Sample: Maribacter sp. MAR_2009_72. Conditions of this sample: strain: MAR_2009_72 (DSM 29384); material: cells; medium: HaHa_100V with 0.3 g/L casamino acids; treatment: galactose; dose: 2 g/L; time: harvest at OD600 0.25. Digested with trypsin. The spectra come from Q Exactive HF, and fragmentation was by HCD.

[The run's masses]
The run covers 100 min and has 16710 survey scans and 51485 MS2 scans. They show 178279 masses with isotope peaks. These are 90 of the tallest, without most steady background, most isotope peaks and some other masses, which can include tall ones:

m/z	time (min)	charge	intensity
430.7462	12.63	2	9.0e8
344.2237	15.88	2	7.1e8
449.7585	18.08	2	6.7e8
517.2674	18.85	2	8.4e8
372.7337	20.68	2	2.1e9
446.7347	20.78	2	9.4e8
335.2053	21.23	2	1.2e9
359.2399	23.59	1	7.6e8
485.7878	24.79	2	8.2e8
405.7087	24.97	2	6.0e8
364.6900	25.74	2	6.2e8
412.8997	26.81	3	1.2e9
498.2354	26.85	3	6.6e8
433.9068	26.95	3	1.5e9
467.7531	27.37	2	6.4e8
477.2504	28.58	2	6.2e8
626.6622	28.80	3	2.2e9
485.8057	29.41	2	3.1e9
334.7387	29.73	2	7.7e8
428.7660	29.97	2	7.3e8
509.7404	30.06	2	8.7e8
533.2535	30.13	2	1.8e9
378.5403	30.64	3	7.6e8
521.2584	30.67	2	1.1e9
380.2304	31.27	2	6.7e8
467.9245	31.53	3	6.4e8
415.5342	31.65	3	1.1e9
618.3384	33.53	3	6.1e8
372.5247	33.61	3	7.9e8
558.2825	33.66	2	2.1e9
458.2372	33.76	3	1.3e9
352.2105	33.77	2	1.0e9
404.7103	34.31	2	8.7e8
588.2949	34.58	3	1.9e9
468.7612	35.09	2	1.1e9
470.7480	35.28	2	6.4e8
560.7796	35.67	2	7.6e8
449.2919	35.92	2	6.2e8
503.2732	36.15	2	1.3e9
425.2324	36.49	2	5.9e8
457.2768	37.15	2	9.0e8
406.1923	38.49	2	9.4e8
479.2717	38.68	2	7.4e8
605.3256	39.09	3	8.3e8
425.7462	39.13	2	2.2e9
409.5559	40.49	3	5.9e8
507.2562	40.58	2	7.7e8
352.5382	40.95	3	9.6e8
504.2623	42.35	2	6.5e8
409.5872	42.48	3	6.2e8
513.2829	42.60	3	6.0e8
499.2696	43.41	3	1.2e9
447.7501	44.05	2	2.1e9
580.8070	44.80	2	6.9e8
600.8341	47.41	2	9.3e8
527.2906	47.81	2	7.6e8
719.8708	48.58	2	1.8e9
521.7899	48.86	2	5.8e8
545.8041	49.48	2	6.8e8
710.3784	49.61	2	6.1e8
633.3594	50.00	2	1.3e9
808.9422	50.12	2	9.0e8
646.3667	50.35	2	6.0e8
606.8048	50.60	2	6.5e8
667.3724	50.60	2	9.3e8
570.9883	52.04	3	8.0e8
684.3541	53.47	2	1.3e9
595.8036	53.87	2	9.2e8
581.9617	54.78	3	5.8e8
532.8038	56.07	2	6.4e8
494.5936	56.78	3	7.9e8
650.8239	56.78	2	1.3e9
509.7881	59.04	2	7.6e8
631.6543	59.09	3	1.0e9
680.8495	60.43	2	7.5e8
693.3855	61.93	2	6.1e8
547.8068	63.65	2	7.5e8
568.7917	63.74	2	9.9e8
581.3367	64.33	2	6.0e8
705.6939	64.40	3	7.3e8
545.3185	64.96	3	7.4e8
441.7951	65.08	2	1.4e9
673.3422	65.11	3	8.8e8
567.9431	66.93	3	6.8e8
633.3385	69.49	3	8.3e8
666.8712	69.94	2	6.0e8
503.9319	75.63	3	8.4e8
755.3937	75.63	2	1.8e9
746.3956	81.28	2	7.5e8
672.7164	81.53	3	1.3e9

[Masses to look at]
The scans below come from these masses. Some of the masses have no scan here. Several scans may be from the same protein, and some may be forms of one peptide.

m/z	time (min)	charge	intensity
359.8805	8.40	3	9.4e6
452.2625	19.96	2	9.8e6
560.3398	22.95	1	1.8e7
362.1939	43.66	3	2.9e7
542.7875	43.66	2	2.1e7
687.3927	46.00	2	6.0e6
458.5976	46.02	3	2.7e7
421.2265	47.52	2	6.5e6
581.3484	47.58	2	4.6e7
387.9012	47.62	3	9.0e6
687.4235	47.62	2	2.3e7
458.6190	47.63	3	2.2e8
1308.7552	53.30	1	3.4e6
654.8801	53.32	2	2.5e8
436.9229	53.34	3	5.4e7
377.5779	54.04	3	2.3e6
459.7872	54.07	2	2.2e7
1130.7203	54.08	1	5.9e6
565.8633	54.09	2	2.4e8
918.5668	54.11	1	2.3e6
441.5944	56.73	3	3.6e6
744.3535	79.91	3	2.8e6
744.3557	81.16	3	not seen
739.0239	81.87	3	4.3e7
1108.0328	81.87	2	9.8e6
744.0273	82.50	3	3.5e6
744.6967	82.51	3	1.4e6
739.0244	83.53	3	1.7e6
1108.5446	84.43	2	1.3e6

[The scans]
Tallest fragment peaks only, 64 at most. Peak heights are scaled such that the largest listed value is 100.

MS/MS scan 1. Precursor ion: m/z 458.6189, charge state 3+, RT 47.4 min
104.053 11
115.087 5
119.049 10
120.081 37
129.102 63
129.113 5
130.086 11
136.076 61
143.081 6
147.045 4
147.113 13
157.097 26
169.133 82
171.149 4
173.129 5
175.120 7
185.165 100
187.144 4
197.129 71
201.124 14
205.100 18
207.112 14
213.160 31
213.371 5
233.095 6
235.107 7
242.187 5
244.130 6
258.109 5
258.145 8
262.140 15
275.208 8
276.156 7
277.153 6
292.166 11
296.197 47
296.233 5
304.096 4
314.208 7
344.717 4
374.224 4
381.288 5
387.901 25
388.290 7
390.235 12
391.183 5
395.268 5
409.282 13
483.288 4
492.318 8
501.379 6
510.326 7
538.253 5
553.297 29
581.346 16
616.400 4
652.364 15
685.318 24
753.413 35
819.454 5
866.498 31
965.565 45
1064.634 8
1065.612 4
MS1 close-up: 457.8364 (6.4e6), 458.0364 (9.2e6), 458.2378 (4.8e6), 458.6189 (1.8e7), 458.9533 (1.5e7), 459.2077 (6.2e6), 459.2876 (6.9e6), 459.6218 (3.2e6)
Sequences that fit:
1) VLPVVITVYKDK 99%
Protein: Large ribosomal subunit protein uL11 (rplK, A0A1H4J7J5, Maribacter dokdonensis)
Marked peaks: 129.10 -> y1-H2O | 130.09 -> y1-NH3 | 136.08 -> imm(Y) | 147.11 -> y1 | 169.13 -> int. PV-CO | 173.13 -> int. TV-CO | 185.17 -> a2 | 197.13 -> int. PV | 201.12 -> int. TV | 213.16 -> b2 | 244.13 -> y2-H2O | 262.14 -> y2 | 277.15 -> y4²⁺ | 292.17 -> int. YK | 296.20 -> int. PVV | 314.21 -> int. VIT | 381.29 -> a4 | 387.90 -> y10³⁺ | 390.24 -> y3 | 409.28 -> b4 | 483.29 -> y8²⁺ | 510.33 -> int. PVVIT | 553.30 -> y4 | 581.35 -> y10²⁺ | 652.36 -> y5 | 753.41 -> y6 | 866.50 -> y7 | 965.57 -> y8 | 1064.63 -> y9

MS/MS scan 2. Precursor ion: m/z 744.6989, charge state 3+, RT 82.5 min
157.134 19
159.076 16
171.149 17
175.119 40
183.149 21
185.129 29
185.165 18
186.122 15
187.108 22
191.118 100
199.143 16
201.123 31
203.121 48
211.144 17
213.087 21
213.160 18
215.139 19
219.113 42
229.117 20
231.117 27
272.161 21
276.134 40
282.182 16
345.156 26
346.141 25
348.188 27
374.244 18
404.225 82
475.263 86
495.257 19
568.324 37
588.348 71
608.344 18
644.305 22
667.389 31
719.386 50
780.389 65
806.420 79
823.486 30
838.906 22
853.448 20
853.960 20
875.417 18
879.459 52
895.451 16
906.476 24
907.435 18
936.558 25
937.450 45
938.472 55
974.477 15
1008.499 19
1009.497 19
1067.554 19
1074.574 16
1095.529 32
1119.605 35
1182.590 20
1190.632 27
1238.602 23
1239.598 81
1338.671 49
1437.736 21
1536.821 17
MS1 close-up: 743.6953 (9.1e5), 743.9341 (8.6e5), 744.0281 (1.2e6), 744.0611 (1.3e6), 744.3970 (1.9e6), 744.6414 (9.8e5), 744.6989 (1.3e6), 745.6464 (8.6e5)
Sequences that fit:
1) MVDLNAFTLESAMSMIAGTAR selected as M+3 99%
Protein: a variant or close relative of Large ribosomal subunit protein uL11 (rplK, A0A1H4J7J5, Maribacter dokdonensis)
Marked peaks: 175.12 -> y1 | 203.12 -> a2 | 231.12 -> b2 | 346.14 -> b3 | 404.23 -> y4 | 475.26 -> y5 | 588.35 -> y6 | 644.31 -> b6 | 719.39 -> y7 | 806.42 -> y8 | 937.45 -> y9 | 1008.50 -> y10 | 1009.50 -> y10 M+1 | 1095.53 -> y11

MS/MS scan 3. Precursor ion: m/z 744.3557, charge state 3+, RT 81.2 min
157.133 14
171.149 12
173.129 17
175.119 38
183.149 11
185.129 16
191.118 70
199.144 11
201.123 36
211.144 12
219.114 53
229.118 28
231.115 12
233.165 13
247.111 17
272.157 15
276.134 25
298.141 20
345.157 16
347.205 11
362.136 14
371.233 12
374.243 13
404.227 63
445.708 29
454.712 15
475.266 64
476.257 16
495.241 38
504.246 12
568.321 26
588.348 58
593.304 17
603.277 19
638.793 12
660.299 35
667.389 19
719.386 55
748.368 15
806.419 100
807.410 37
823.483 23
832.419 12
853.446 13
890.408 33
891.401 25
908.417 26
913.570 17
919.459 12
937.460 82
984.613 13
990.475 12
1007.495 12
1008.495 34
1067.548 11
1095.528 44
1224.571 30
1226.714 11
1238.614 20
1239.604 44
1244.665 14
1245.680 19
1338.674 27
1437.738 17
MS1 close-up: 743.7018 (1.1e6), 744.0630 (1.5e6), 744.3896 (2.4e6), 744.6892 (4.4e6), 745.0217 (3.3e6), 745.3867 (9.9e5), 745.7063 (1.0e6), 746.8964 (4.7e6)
Sequences that fit:
1) M[Oxidation]VDLNAFTVESAMSMIAGTAR 99%
Protein: Large ribosomal subunit protein uL11 (rplK, A0A1H4J7J5, Maribacter dokdonensis)
Marked peaks: 157.13 -> int. IA-CO | 173.13 -> int. TV-CO | 175.12 -> y1 | 185.13 -> int. IA | 201.12 -> int. TV | 219.11 -> a2 | 229.12 -> int. DL | 247.11 -> b2 | 298.14 -> b3-CH4SO | 347.21 -> y3 | 362.14 -> b3 | 404.23 -> y4 | 475.27 -> y5 | 588.35 -> y6 | 660.30 -> b6 | 719.39 -> y7 | 806.42 -> y8 | 890.41 -> b8-H2O | 891.40 -> b8-NH3 | 908.42 -> b8 | 919.46 -> y9-H2O | 937.46 -> y9 | 1007.50 -> b9 | 1008.50 -> y10 | 1095.53 -> y11 | 1224.57 -> y12

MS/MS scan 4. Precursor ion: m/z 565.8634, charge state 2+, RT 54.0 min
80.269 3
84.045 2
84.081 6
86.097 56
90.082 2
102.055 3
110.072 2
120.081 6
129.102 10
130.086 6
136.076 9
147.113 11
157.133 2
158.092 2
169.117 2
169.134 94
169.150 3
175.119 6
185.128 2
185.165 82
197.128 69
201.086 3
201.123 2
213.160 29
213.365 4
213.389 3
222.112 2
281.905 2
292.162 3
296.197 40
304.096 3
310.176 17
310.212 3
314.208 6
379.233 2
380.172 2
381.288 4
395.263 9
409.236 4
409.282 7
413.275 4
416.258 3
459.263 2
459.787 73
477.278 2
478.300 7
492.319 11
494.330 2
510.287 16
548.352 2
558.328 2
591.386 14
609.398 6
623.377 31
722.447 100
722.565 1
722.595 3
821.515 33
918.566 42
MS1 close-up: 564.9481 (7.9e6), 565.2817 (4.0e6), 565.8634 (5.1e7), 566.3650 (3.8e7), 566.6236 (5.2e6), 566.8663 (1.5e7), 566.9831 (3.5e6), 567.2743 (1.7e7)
Compared with scan 1, this peptide measures about 243.12 Da lighter. Recurring here: that scan's b2, b4 and y1. Moved by the same mass: that scan's y4 to 310.18 (y2 here), y6 to 510.29 (y4 here), y7 to 623.38 (y5 here), y8 to 722.45 (y6 here), y9 to 821.52 (y7 here).
Sequences that fit:
1) VLPVVITVYK 99%
Protein: Large ribosomal subunit protein uL11 (rplK, A0A1H4J7J5, Maribacter dokdonensis)
Marked peaks: 84.08 -> imm(K-NH3) | 86.10 -> imm(L/I) | 129.10 -> y1-H2O | 130.09 -> y1-NH3 | 136.08 -> imm(Y) | 147.11 -> y1 | 169.13 -> int. PV-CO | 185.17 -> a2 | 197.13 -> int. PV | 201.12 -> int. TV | 213.16 -> b2 | 296.20 -> int. PVV | 310.18 -> y2 | 310.21 -> b3 | 314.21 -> int. VIT | 381.29 -> a4 | 409.28 -> b4 | 413.28 -> int. VVIT | 459.79 -> y8²⁺ | 510.29 -> y4 | 609.40 -> int. PVVITV | 623.38 -> y5 | 722.45 -> y6 | 821.52 -> y7 | 918.57 -> y8

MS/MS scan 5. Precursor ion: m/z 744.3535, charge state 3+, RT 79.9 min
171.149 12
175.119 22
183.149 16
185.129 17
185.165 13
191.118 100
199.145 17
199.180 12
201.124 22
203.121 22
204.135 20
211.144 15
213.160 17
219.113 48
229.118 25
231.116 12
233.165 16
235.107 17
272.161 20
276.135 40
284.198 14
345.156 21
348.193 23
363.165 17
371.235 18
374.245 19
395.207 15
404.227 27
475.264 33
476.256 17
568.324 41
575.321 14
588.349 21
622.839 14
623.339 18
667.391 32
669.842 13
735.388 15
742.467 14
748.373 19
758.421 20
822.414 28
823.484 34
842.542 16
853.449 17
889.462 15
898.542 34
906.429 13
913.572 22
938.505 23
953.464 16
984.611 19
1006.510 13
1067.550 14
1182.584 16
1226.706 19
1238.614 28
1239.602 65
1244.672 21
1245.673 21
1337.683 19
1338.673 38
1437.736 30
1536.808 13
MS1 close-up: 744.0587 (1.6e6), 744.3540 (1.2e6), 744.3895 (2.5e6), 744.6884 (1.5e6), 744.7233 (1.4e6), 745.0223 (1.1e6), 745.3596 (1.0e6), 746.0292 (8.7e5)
The same precursor as scan 3. A modification may sit on another residue here, which would move the fragments between the two sites. Shared peaks include that scan's y1, y4, y5 and y6.
Sequences that fit:
1) MVDLNAFTVESAMSM[Oxidation]IAGTAR 90%
Protein: Large ribosomal subunit protein uL11 (rplK, A0A1H4J7J5, Maribacter dokdonensis)
Marked peaks: 175.12 -> y1 | 203.12 -> a2 | 231.12 -> b2 | 404.23 -> y4 | 475.26 -> y5 | 588.35 -> y6 | 735.39 -> y7 | 758.42 -> y8-CH4SO | 822.41 -> y8 | 889.46 -> y9-CH4SO | 953.46 -> y9

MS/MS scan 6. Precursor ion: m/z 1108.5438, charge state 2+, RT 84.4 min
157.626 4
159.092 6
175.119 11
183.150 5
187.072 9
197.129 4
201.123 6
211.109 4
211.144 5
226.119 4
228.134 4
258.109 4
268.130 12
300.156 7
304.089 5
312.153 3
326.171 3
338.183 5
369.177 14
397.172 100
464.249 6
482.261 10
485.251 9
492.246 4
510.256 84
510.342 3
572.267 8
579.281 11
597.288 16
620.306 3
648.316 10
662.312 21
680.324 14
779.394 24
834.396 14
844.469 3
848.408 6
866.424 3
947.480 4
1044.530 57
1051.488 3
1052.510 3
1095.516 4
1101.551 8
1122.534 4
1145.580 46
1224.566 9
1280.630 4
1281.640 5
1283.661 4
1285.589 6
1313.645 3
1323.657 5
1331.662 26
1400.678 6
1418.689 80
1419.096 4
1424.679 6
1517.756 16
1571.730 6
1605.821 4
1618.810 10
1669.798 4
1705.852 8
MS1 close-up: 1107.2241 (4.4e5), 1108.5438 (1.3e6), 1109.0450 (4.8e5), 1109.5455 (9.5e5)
Sequences that fit:
1) MVDLNAFTVESAMSMIAGTAR selected as M+1 30%
2) LSVDIM[Oxidation]NTVMNSYSNAKRR selected as M+1 10%
3) MVDLN[Deamidated]AFTVESAMSMIAGTAR 5%
Protein: Large ribosomal subunit protein uL11 (rplK, A0A1H4J7J5, Maribacter dokdonensis), if the peptide is right
Marked peaks (first sequence): 175.12 -> y1 | 662.31 -> y13²⁺ | 1095.52 -> y11 | 1224.57 -> y12 | 1323.66 -> y13 | 1424.68 -> y14 | 1571.73 -> y15

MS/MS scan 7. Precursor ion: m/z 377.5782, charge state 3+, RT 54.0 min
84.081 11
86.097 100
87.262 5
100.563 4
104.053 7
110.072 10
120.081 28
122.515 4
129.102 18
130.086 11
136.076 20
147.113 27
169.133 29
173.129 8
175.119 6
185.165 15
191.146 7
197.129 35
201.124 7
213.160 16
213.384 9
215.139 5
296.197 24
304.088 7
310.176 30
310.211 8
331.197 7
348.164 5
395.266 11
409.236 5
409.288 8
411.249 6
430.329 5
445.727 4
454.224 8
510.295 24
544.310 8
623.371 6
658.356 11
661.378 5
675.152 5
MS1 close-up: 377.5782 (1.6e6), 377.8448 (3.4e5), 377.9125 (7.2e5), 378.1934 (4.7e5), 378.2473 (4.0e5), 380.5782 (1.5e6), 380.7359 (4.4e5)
Same neutral mass as scan 4, at another charge and at about the same time. Recurring here: scan 4's b2, b3, b4, y1, y2, y4 and y5.
Sequences that fit:
1) VLPVVITVYK 99%
Protein: Large ribosomal subunit protein uL11 (rplK, A0A1H4J7J5, Maribacter dokdonensis)
Marked peaks: 84.08 -> imm(K-NH3) | 86.10 -> imm(L/I) | 129.10 -> y1-H2O | 130.09 -> y1-NH3 | 136.08 -> imm(Y) | 147.11 -> y1 | 169.13 -> int. PV-CO | 173.13 -> int. TV-CO | 185.17 -> a2 | 197.13 -> int. PV | 201.12 -> int. TV | 213.16 -> b2 | 215.14 -> int. IT | 296.20 -> int. PVV | 310.18 -> y2 | 310.21 -> b3 | 409.29 -> b4 | 510.30 -> y4 | 623.37 -> y5

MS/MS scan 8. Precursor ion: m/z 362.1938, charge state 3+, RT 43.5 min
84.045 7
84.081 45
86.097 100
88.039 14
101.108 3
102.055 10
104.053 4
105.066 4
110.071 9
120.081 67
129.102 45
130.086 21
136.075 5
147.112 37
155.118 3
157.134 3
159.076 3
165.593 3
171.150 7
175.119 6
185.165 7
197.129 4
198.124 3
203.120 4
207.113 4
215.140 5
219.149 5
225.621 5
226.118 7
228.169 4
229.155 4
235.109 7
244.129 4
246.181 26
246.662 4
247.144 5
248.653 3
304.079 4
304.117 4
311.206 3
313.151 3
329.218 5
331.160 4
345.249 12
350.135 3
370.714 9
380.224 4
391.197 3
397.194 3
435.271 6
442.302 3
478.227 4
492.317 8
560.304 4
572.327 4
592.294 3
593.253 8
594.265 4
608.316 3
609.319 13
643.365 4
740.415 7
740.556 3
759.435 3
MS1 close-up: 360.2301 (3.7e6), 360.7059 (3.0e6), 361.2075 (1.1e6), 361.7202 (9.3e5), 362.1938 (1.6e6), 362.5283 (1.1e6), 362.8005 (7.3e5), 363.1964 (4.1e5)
Sequences that fit:
1) DKSFDFVVK 99%
Protein: Large ribosomal subunit protein uL11 (rplK, A0A1H4J7J5, Maribacter dokdonensis)
Marked peaks: 84.08 -> imm(K-NH3) | 88.04 -> a1 | 101.11 -> imm(K) | 120.08 -> imm(F) | 129.10 -> y1-H2O | 130.09 -> y1-NH3 | 147.11 -> y1 | 226.12 -> b2-H2O | 228.17 -> y2-H2O | 229.16 -> y2-NH3 | 244.13 -> b2 | 246.18 -> y2 | 246.66 -> y4²⁺ | 313.15 -> b3-H2O | 331.16 -> b3 | 345.25 -> y3 | 350.14 -> int. SFD | 478.23 -> b4 | 492.32 -> y4 | 593.25 -> b5
Probably mixed in: IVMPAHFLR [z=3] - 175.12 -> y1 | 435.27 -> y3 | 572.33 -> y4 | 643.37 -> y5 | 740.42 -> y6

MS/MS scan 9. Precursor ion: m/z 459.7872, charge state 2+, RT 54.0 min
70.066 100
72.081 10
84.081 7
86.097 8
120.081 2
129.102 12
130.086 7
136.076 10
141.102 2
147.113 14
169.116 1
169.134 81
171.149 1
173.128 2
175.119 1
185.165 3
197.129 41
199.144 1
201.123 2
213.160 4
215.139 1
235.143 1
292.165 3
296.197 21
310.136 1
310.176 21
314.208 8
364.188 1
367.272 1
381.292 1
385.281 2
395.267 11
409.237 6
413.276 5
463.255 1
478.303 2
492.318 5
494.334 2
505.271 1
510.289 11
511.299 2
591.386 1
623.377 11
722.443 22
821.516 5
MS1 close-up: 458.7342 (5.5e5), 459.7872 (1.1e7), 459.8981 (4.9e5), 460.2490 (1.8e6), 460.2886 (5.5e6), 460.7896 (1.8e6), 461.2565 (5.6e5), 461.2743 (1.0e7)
Relative to scan 4, the neutral mass is about 212.15 Da lighter. The two peak together, so the shorter may have broken off the longer in the ion source. Shared peaks include that scan's y1, y2, y4, y5, y6 and y7. Moved by the same mass: that scan's b4 to 197.13 (b2 here).
Sequences that fit:
1) PVVITVYK 99%
Protein: Large ribosomal subunit protein uL11 (rplK, A0A1H4J7J5, Maribacter dokdonensis)
Marked peaks: 70.07 -> imm(P) | 72.08 -> imm(V) | 84.08 -> imm(K-NH3) | 86.10 -> imm(L/I) | 129.10 -> y1-H2O | 130.09 -> y1-NH3 | 136.08 -> imm(Y) | 147.11 -> y1 | 169.13 -> a2 | 171.15 -> int. VV-CO | 173.13 -> int. TV-CO | 185.17 -> int. VI-CO | 197.13 -> b2 | 199.14 -> int. VV | 201.12 -> int. TV | 213.16 -> int. VI | 215.14 -> int. IT | 292.17 -> y2-H2O | 296.20 -> b3 | 310.18 -> y2 | 314.21 -> int. VIT | 364.19 -> int. TVY | 413.28 -> int. VVIT | 492.32 -> b5-H2O | 510.29 -> y4 | 591.39 -> b6-H2O | 623.38 -> y5 | 722.44 -> y6 | 821.52 -> y7

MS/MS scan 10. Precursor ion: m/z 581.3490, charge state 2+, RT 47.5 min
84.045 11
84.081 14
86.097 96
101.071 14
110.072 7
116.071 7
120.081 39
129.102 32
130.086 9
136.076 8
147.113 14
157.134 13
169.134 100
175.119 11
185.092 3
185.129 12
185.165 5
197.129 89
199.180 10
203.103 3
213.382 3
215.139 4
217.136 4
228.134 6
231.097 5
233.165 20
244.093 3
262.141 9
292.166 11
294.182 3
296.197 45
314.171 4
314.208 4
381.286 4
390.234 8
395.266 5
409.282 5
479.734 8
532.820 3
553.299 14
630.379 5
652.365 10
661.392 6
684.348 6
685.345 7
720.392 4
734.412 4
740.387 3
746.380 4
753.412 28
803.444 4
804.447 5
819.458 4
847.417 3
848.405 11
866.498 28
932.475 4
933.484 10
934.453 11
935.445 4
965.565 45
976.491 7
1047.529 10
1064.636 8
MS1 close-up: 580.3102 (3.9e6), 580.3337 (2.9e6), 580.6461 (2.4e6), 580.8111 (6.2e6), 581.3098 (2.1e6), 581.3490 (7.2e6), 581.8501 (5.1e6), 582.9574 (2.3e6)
Compared with scan 1, the neutral mass is about 212.15 Da lighter. Recurring here: that scan's y2, y3, y4, y5, y6, y7, y8 and y9. Moved by the same mass: scan 1's b4 to 197.13 (b2 here).
Sequences that fit:
1) PVVITVYKDK 99%
Protein: Large ribosomal subunit protein uL11 (rplK, A0A1H4J7J5, Maribacter dokdonensis)
Marked peaks: 84.08 -> imm(K-NH3) | 86.10 -> imm(L/I) | 129.10 -> y1-H2O | 130.09 -> y1-NH3 | 136.08 -> imm(Y) | 147.11 -> y1 | 169.13 -> a2 | 197.13 -> b2 | 215.14 -> int. IT | 262.14 -> y2 | 292.17 -> int. YK | 296.20 -> b3 | 314.21 -> int. VIT | 381.29 -> a4 | 390.23 -> y3 | 409.28 -> b4 | 532.82 -> y9²⁺ | 553.30 -> y4 | 652.37 -> y5 | 753.41 -> y6 | 866.50 -> y7 | 965.57 -> y8 | 1064.64 -> y9

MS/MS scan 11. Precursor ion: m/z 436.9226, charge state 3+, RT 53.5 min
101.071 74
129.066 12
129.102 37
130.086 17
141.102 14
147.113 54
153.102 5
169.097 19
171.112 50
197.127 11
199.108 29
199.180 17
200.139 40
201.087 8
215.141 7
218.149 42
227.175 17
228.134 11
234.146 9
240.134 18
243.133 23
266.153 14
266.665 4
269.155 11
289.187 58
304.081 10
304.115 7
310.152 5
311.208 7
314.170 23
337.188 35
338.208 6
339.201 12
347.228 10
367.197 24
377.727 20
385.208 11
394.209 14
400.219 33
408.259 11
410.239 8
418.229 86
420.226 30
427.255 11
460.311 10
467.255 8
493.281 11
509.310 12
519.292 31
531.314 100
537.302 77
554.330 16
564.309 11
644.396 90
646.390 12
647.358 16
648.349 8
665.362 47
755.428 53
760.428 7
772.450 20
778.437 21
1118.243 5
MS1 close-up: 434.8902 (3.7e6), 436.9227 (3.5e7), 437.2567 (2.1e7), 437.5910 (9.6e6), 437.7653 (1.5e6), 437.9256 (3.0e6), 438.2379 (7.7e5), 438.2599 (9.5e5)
Sequences that fit:
1) TPPAAVQLLEAAK 99%
Protein: a variant or close relative of Large ribosomal subunit protein uL11 (rplK, A0A1H4J7J5, Maribacter dokdonensis)
Marked peaks: 101.07 -> imm(Q) | 129.10 -> y1-H2O | 130.09 -> y1-NH3 | 141.10 -> int. PA-CO | 147.11 -> y1 | 169.10 -> int. PA | 171.11 -> a2 | 199.11 -> b2 | 199.18 -> int. LL-CO | 200.14 -> y2-H2O | 201.09 -> int. EA | 215.14 -> int. LE-CO | 218.15 -> y2 | 227.18 -> int. LL | 228.13 -> int. VQ | 240.13 -> int. PAA | 243.13 -> int. LE | 289.19 -> y3 | 314.17 -> int. LEA | 337.19 -> int. PPAA | 339.20 -> a4 | 367.20 -> b4 | 377.73 -> y7-H2O²⁺ | 385.21 -> int. LEAA | 400.22 -> y4-H2O | 418.23 -> y4 | 420.23 -> b5-H2O | 427.26 -> int. LLEA | 509.31 -> a6 | 519.29 -> b6-H2O | 531.31 -> y5 | 537.30 -> b6 | 644.40 -> y6 | 665.36 -> b7 | 755.43 -> y7-NH3 | 760.43 -> b8-H2O | 772.45 -> y7

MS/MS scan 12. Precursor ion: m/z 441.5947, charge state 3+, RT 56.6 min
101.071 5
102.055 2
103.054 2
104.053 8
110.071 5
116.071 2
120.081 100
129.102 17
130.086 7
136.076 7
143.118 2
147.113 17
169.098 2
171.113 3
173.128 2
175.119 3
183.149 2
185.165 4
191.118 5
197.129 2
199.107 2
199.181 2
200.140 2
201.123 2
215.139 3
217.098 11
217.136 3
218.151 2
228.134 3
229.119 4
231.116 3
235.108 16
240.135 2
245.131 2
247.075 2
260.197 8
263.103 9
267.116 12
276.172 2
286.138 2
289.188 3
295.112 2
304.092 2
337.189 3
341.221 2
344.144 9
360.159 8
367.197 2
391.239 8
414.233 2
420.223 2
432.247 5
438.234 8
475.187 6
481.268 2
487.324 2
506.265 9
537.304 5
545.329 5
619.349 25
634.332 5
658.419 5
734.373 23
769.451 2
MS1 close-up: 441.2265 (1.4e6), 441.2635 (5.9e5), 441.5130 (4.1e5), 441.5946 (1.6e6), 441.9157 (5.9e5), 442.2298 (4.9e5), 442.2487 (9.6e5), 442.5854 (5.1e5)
Against scan 11, the neutral mass is about 14.02 Da heavier. The peaks in common include that scan's b2, b4, b6, y1, y2 and y3. Shifted by that mass: that scan's y4 to 432.25, y5 to 545.33, y6 to 658.42.
Sequences that fit:
1) TPPAAVQLLE[Methyl]AAK 90%
Protein: a variant or close relative of Large ribosomal subunit protein uL11 (rplK, A0A1H4J7J5, Maribacter dokdonensis)
Marked peaks: 101.07 -> imm(Q) | 129.10 -> y1-H2O | 130.09 -> y1-NH3 | 147.11 -> y1 | 171.11 -> a2 | 199.11 -> b2 | 200.14 -> y2-H2O | 201.12 -> y2-NH3 | 218.15 -> y2 | 289.19 -> y3 | 367.20 -> b4 | 414.23 -> y4-H2O | 420.22 -> b5-H2O | 432.25 -> y4 | 438.23 -> b5 | 537.30 -> b6 | 545.33 -> y5 | 658.42 -> y6 | 769.45 -> y7-NH3

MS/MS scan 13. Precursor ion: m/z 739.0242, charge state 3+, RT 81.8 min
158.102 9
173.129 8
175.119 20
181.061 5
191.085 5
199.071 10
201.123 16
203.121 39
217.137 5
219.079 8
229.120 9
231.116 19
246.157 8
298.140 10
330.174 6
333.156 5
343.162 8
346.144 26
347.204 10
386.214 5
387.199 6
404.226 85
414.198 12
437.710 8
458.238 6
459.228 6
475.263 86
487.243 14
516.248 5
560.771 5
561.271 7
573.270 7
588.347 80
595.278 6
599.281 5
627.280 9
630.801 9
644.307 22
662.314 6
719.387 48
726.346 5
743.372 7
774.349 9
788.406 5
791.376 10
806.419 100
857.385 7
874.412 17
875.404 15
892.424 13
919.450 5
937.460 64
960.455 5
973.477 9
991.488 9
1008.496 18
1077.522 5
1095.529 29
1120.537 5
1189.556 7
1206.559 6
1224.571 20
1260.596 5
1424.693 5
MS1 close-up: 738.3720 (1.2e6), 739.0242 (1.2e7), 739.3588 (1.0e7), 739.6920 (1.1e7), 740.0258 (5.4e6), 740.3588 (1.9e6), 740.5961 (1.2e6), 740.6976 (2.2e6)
Against scan 5, the neutral mass is about 15.99 Da lighter. The peaks in common include scan 5's b2, y1, y4, y5 and y6. Moved by the same mass: that scan's y7 to 719.39, y8 to 806.42, y9 to 937.46.
Sequences that fit:
1) MVDLNAFTVESAMSMIAGTAR 99%
Protein: Large ribosomal subunit protein uL11 (rplK, A0A1H4J7J5, Maribacter dokdonensis)
Marked peaks: 173.13 -> int. TV-CO | 175.12 -> y1 | 191.09 -> int. MS-CO | 201.12 -> int. TV | 203.12 -> a2 | 219.08 -> int. MS | 229.12 -> int. DL | 231.12 -> b2 | 246.16 -> y2 | 330.17 -> y3-NH3 | 333.16 -> int. NAF | 343.16 -> int. DLN | 346.14 -> b3 | 347.20 -> y3 | 386.21 -> y4-H2O | 387.20 -> y4-NH3 | 404.23 -> y4 | 414.20 -> int. DLNA | 458.24 -> y5-NH3 | 459.23 -> b4 | 475.26 -> y5 | 573.27 -> b5 | 588.35 -> y6 | 627.28 -> b6-NH3 | 644.31 -> b6 | 719.39 -> y7 | 774.35 -> b7-NH3 | 788.41 -> y8-H2O | 791.38 -> b7 | 806.42 -> y8 | 874.41 -> b8-H2O | 875.40 -> b8-NH3 | 892.42 -> b8 | 919.45 -> y9-H2O | 937.46 -> y9 | 973.48 -> b9-H2O | 991.49 -> b9 | 1008.50 -> y10 | 1077.52 -> y11-H2O | 1095.53 -> y11 | 1120.54 -> b10 | 1189.56 -> b11-H2O | 1206.56 -> y12-H2O | 1224.57 -> y12 | 1260.60 -> b12-H2O | 1424.69 -> y14

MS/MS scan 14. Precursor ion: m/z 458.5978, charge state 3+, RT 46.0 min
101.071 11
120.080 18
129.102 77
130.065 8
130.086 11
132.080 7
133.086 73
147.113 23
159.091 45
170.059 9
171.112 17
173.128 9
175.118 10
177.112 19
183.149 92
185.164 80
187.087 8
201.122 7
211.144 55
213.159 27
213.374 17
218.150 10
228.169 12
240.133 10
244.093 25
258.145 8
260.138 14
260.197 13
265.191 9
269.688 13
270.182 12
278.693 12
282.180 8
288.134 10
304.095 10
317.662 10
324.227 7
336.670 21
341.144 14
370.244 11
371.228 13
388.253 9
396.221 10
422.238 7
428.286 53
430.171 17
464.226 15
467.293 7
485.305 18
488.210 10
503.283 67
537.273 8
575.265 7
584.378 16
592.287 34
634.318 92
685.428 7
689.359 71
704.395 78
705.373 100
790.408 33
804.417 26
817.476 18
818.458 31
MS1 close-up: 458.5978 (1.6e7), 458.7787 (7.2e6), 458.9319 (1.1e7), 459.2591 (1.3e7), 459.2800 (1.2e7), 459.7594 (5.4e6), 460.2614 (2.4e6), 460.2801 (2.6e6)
Sequences that fit:
1) VKLGSVTWDQIK 99%
Protein: Large ribosomal subunit protein uL11 (rplK, A0A1H4J7J5, Maribacter dokdonensis)
Marked peaks: 101.07 -> imm(Q) | 129.10 -> y1-H2O | 130.09 -> y1-NH3 | 147.11 -> y1 | 159.09 -> imm(W) | 211.14 -> b2-NH3 | 228.17 -> b2 | 240.13 -> int. LGS-H2O | 258.15 -> int. LGS | 260.20 -> y2 | 324.23 -> b3-NH3 | 336.67 -> y5-NH3²⁺ | 370.24 -> y3-H2O | 371.23 -> y3-NH3 | 388.25 -> y3 | 430.17 -> int. WDQ | 467.29 -> b5-H2O | 485.31 -> b5 | 503.28 -> y4 | 584.38 -> b6 | 685.43 -> b7 | 689.36 -> y5 | 790.41 -> y6

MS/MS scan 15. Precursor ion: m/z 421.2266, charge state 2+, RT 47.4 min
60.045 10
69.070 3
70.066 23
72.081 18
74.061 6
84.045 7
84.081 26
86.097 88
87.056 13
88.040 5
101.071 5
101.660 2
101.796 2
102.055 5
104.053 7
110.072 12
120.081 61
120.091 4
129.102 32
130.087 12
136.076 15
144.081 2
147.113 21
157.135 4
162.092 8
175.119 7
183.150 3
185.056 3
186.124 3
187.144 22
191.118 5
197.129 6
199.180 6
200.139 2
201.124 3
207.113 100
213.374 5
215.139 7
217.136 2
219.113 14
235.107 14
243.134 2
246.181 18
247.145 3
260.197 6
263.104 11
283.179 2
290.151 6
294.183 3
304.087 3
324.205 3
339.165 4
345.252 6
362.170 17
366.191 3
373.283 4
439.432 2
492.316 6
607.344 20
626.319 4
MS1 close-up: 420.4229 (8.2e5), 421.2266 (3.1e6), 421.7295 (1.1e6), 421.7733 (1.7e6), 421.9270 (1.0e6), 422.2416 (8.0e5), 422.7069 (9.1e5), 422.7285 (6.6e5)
Against scan 8, this peptide measures about 243.12 Da lighter. Shared peaks include scan 8's y1, y2, y3 and y4. Shifted by that mass: that scan's b4 to 235.11 (b2 here).
Sequences that fit:
1) SFDFVVK 99%
Protein: Large ribosomal subunit protein uL11 (rplK, A0A1H4J7J5, Maribacter dokdonensis)
Marked peaks: 60.05 -> a1 | 72.08 -> imm(V) | 84.08 -> imm(K-NH3) | 88.04 -> imm(D) | 120.08 -> imm(F) | 129.10 -> y1-H2O | 130.09 -> y1-NH3 | 147.11 -> y1 | 207.11 -> a2 | 235.11 -> b2 | 246.18 -> y2 | 345.25 -> y3 | 362.17 -> int. DFV | 492.32 -> y4 | 607.34 -> y5

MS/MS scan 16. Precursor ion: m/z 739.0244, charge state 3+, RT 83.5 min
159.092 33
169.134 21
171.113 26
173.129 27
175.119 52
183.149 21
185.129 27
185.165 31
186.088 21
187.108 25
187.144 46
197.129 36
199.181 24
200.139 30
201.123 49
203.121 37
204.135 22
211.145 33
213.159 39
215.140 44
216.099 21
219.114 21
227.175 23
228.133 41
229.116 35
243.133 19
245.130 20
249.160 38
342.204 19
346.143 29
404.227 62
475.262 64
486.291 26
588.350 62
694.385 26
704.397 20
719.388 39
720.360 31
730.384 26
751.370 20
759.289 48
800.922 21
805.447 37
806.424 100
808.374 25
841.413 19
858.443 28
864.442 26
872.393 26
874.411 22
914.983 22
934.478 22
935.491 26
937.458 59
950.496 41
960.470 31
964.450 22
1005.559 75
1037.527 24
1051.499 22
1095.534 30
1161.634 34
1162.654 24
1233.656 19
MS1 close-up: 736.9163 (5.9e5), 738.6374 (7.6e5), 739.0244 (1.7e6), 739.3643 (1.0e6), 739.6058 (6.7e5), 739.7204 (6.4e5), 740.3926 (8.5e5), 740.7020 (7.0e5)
The same precursor as scan 13, but 2 min later. Recurring here: that scan's y1, y4, y5, y6, y7, y8, y9 and y11.
Sequences that fit:
1) MVDLNAFTVESAMSMIAGTAR 90%
Protein: Large ribosomal subunit protein uL11 (rplK, A0A1H4J7J5, Maribacter dokdonensis)
Marked peaks: 175.12 -> y1 | 203.12 -> a2 | 346.14 -> b3 | 404.23 -> y4 | 475.26 -> y5 | 588.35 -> y6 | 719.39 -> y7 | 806.42 -> y8 | 874.41 -> b8-H2O | 937.46 -> y9 | 1095.53 -> y11

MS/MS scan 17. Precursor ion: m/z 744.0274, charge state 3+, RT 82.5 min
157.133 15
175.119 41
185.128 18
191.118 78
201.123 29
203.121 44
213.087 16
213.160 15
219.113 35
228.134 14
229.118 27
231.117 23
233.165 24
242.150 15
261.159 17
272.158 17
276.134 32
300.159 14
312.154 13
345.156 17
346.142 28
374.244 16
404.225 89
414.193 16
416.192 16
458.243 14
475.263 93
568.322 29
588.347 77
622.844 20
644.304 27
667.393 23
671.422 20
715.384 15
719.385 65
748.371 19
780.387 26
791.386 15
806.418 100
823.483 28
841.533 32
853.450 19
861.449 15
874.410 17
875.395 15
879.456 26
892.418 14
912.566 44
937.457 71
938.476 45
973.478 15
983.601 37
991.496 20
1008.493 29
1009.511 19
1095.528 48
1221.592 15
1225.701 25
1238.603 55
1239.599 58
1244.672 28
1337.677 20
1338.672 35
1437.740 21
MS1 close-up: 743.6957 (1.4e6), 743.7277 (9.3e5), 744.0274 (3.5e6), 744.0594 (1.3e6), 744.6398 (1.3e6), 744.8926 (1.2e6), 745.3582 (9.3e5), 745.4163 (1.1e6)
Sequences that fit:
1) MVDLNAFTLESAMSMIAGTAR selected as M+1 99%
Protein: a variant or close relative of Large ribosomal subunit protein uL11 (rplK, A0A1H4J7J5, Maribacter dokdonensis)
Marked peaks: 157.13 -> int. IA-CO | 175.12 -> y1 | 185.13 -> int. IA | 191.12 -> int. AF-CO | 201.12 -> int. DL-CO | 203.12 -> a2 | 219.11 -> int. AF | 228.13 -> int. LN | 229.12 -> int. DL | 231.12 -> b2 | 242.15 -> int. IAG | 346.14 -> b3 | 404.23 -> y4 | 458.24 -> y5-NH3 | 475.26 -> y5 | 588.35 -> y6 | 644.30 -> b6 | 719.39 -> y7 | 791.39 -> b7 | 806.42 -> y8 | 874.41 -> b8-H2O | 875.40 -> b8-NH3 | 892.42 -> b8 | 937.46 -> y9 | 1008.49 -> y10 | 1095.53 -> y11 | 1221.59 -> b11

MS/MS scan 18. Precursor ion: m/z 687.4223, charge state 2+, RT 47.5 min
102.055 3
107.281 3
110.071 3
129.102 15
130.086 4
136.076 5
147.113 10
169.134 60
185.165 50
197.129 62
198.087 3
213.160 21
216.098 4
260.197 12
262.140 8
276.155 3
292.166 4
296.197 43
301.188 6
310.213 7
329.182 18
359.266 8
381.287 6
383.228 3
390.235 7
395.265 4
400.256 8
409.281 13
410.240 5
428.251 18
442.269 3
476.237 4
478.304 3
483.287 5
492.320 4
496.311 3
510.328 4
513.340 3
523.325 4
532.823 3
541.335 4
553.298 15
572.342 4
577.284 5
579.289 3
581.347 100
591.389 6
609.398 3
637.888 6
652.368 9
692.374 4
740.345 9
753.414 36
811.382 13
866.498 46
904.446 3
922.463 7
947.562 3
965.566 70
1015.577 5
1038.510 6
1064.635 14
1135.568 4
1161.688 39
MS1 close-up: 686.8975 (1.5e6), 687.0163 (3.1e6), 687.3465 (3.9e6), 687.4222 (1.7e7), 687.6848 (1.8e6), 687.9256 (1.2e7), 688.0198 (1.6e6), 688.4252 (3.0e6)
Same neutral mass as scan 1, at another charge and at about the same time. The peaks in common include that scan's y4, y5, y6, y7, y8, y8²⁺, y9 and y10²⁺.
Sequences that fit:
1) VLPVVITVYKDK 99%
Protein: Large ribosomal subunit protein uL11 (rplK, A0A1H4J7J5, Maribacter dokdonensis)
Marked peaks: 129.10 -> y1-H2O | 130.09 -> y1-NH3 | 136.08 -> imm(Y) | 147.11 -> y1 | 169.13 -> int. PV-CO | 185.17 -> a2 | 197.13 -> int. PV | 213.16 -> b2 | 262.14 -> y2 | 292.17 -> int. YK | 296.20 -> int. PVV | 310.21 -> b3 | 381.29 -> a4 | 390.24 -> y3 | 409.28 -> b4 | 483.29 -> y8²⁺ | 510.33 -> int. PVVIT | 532.82 -> y9²⁺ | 553.30 -> y4 | 572.34 -> y10-H2O²⁺ | 581.35 -> y10²⁺ | 609.40 -> int. PVVITV | 637.89 -> y11²⁺ | 652.37 -> y5 | 753.41 -> y6 | 866.50 -> y7 | 947.56 -> y8-H2O | 965.57 -> y8 | 1064.64 -> y9 | 1161.69 -> y10

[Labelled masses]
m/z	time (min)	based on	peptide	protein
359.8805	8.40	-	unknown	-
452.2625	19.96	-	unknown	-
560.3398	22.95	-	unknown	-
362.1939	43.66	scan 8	DKSFDFVVK	rplK
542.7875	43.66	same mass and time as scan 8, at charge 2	DKSFDFVVK	rplK
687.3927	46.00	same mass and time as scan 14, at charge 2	VKLGSVTWDQIK	rplK
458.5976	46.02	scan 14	VKLGSVTWDQIK	rplK
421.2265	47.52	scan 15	SFDFVVK	rplK
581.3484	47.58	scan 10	PVVITVYKDK	rplK
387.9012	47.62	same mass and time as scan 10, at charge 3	PVVITVYKDK	rplK
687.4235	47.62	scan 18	VLPVVITVYKDK	rplK
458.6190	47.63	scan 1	VLPVVITVYKDK	rplK
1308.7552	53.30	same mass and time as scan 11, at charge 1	TPPAAVQLLEAAK	a variant or close relative of rplK
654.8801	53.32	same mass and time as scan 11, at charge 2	TPPAAVQLLEAAK	a variant or close relative of rplK
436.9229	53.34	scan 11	TPPAAVQLLEAAK	a variant or close relative of rplK
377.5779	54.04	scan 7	VLPVVITVYK	rplK
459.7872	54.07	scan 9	PVVITVYK	rplK
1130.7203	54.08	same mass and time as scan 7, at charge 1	VLPVVITVYK	rplK
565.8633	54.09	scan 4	VLPVVITVYK	rplK
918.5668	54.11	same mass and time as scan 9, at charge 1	PVVITVYK	rplK
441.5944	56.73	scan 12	TPPAAVQLLE[Methyl]AAK	a variant or close relative of rplK
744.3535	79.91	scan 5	MVDLNAFTVESAMSM[Oxidation]IAGTAR	rplK
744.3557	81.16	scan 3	M[Oxidation]VDLNAFTVESAMSMIAGTAR	rplK
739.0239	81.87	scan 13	MVDLNAFTVESAMSMIAGTAR	rplK
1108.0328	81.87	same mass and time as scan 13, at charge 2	MVDLNAFTVESAMSMIAGTAR	rplK
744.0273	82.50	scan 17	MVDLNAFTLESAMSMIAGTAR selected as M+1	a variant or close relative of rplK
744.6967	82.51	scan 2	MVDLNAFTLESAMSMIAGTAR selected as M+3	a variant or close relative of rplK
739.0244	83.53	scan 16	MVDLNAFTVESAMSMIAGTAR	rplK
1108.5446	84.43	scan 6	MVDLNAFTVESAMSMIAGTAR selected as M+1 (only a guess)	rplK, if the peptide is right

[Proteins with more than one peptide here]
- Scans 1, 2, 3, 4, 5, 7, 8, 9, 10, 11, 12, 13, 14, 15, 16, 17 and 18: 10 peptides of Large ribosomal subunit protein uL11 (rplK, A0A1H4J7J5, Maribacter dokdonensis) or of its close relatives. Scan 6 may belong here too.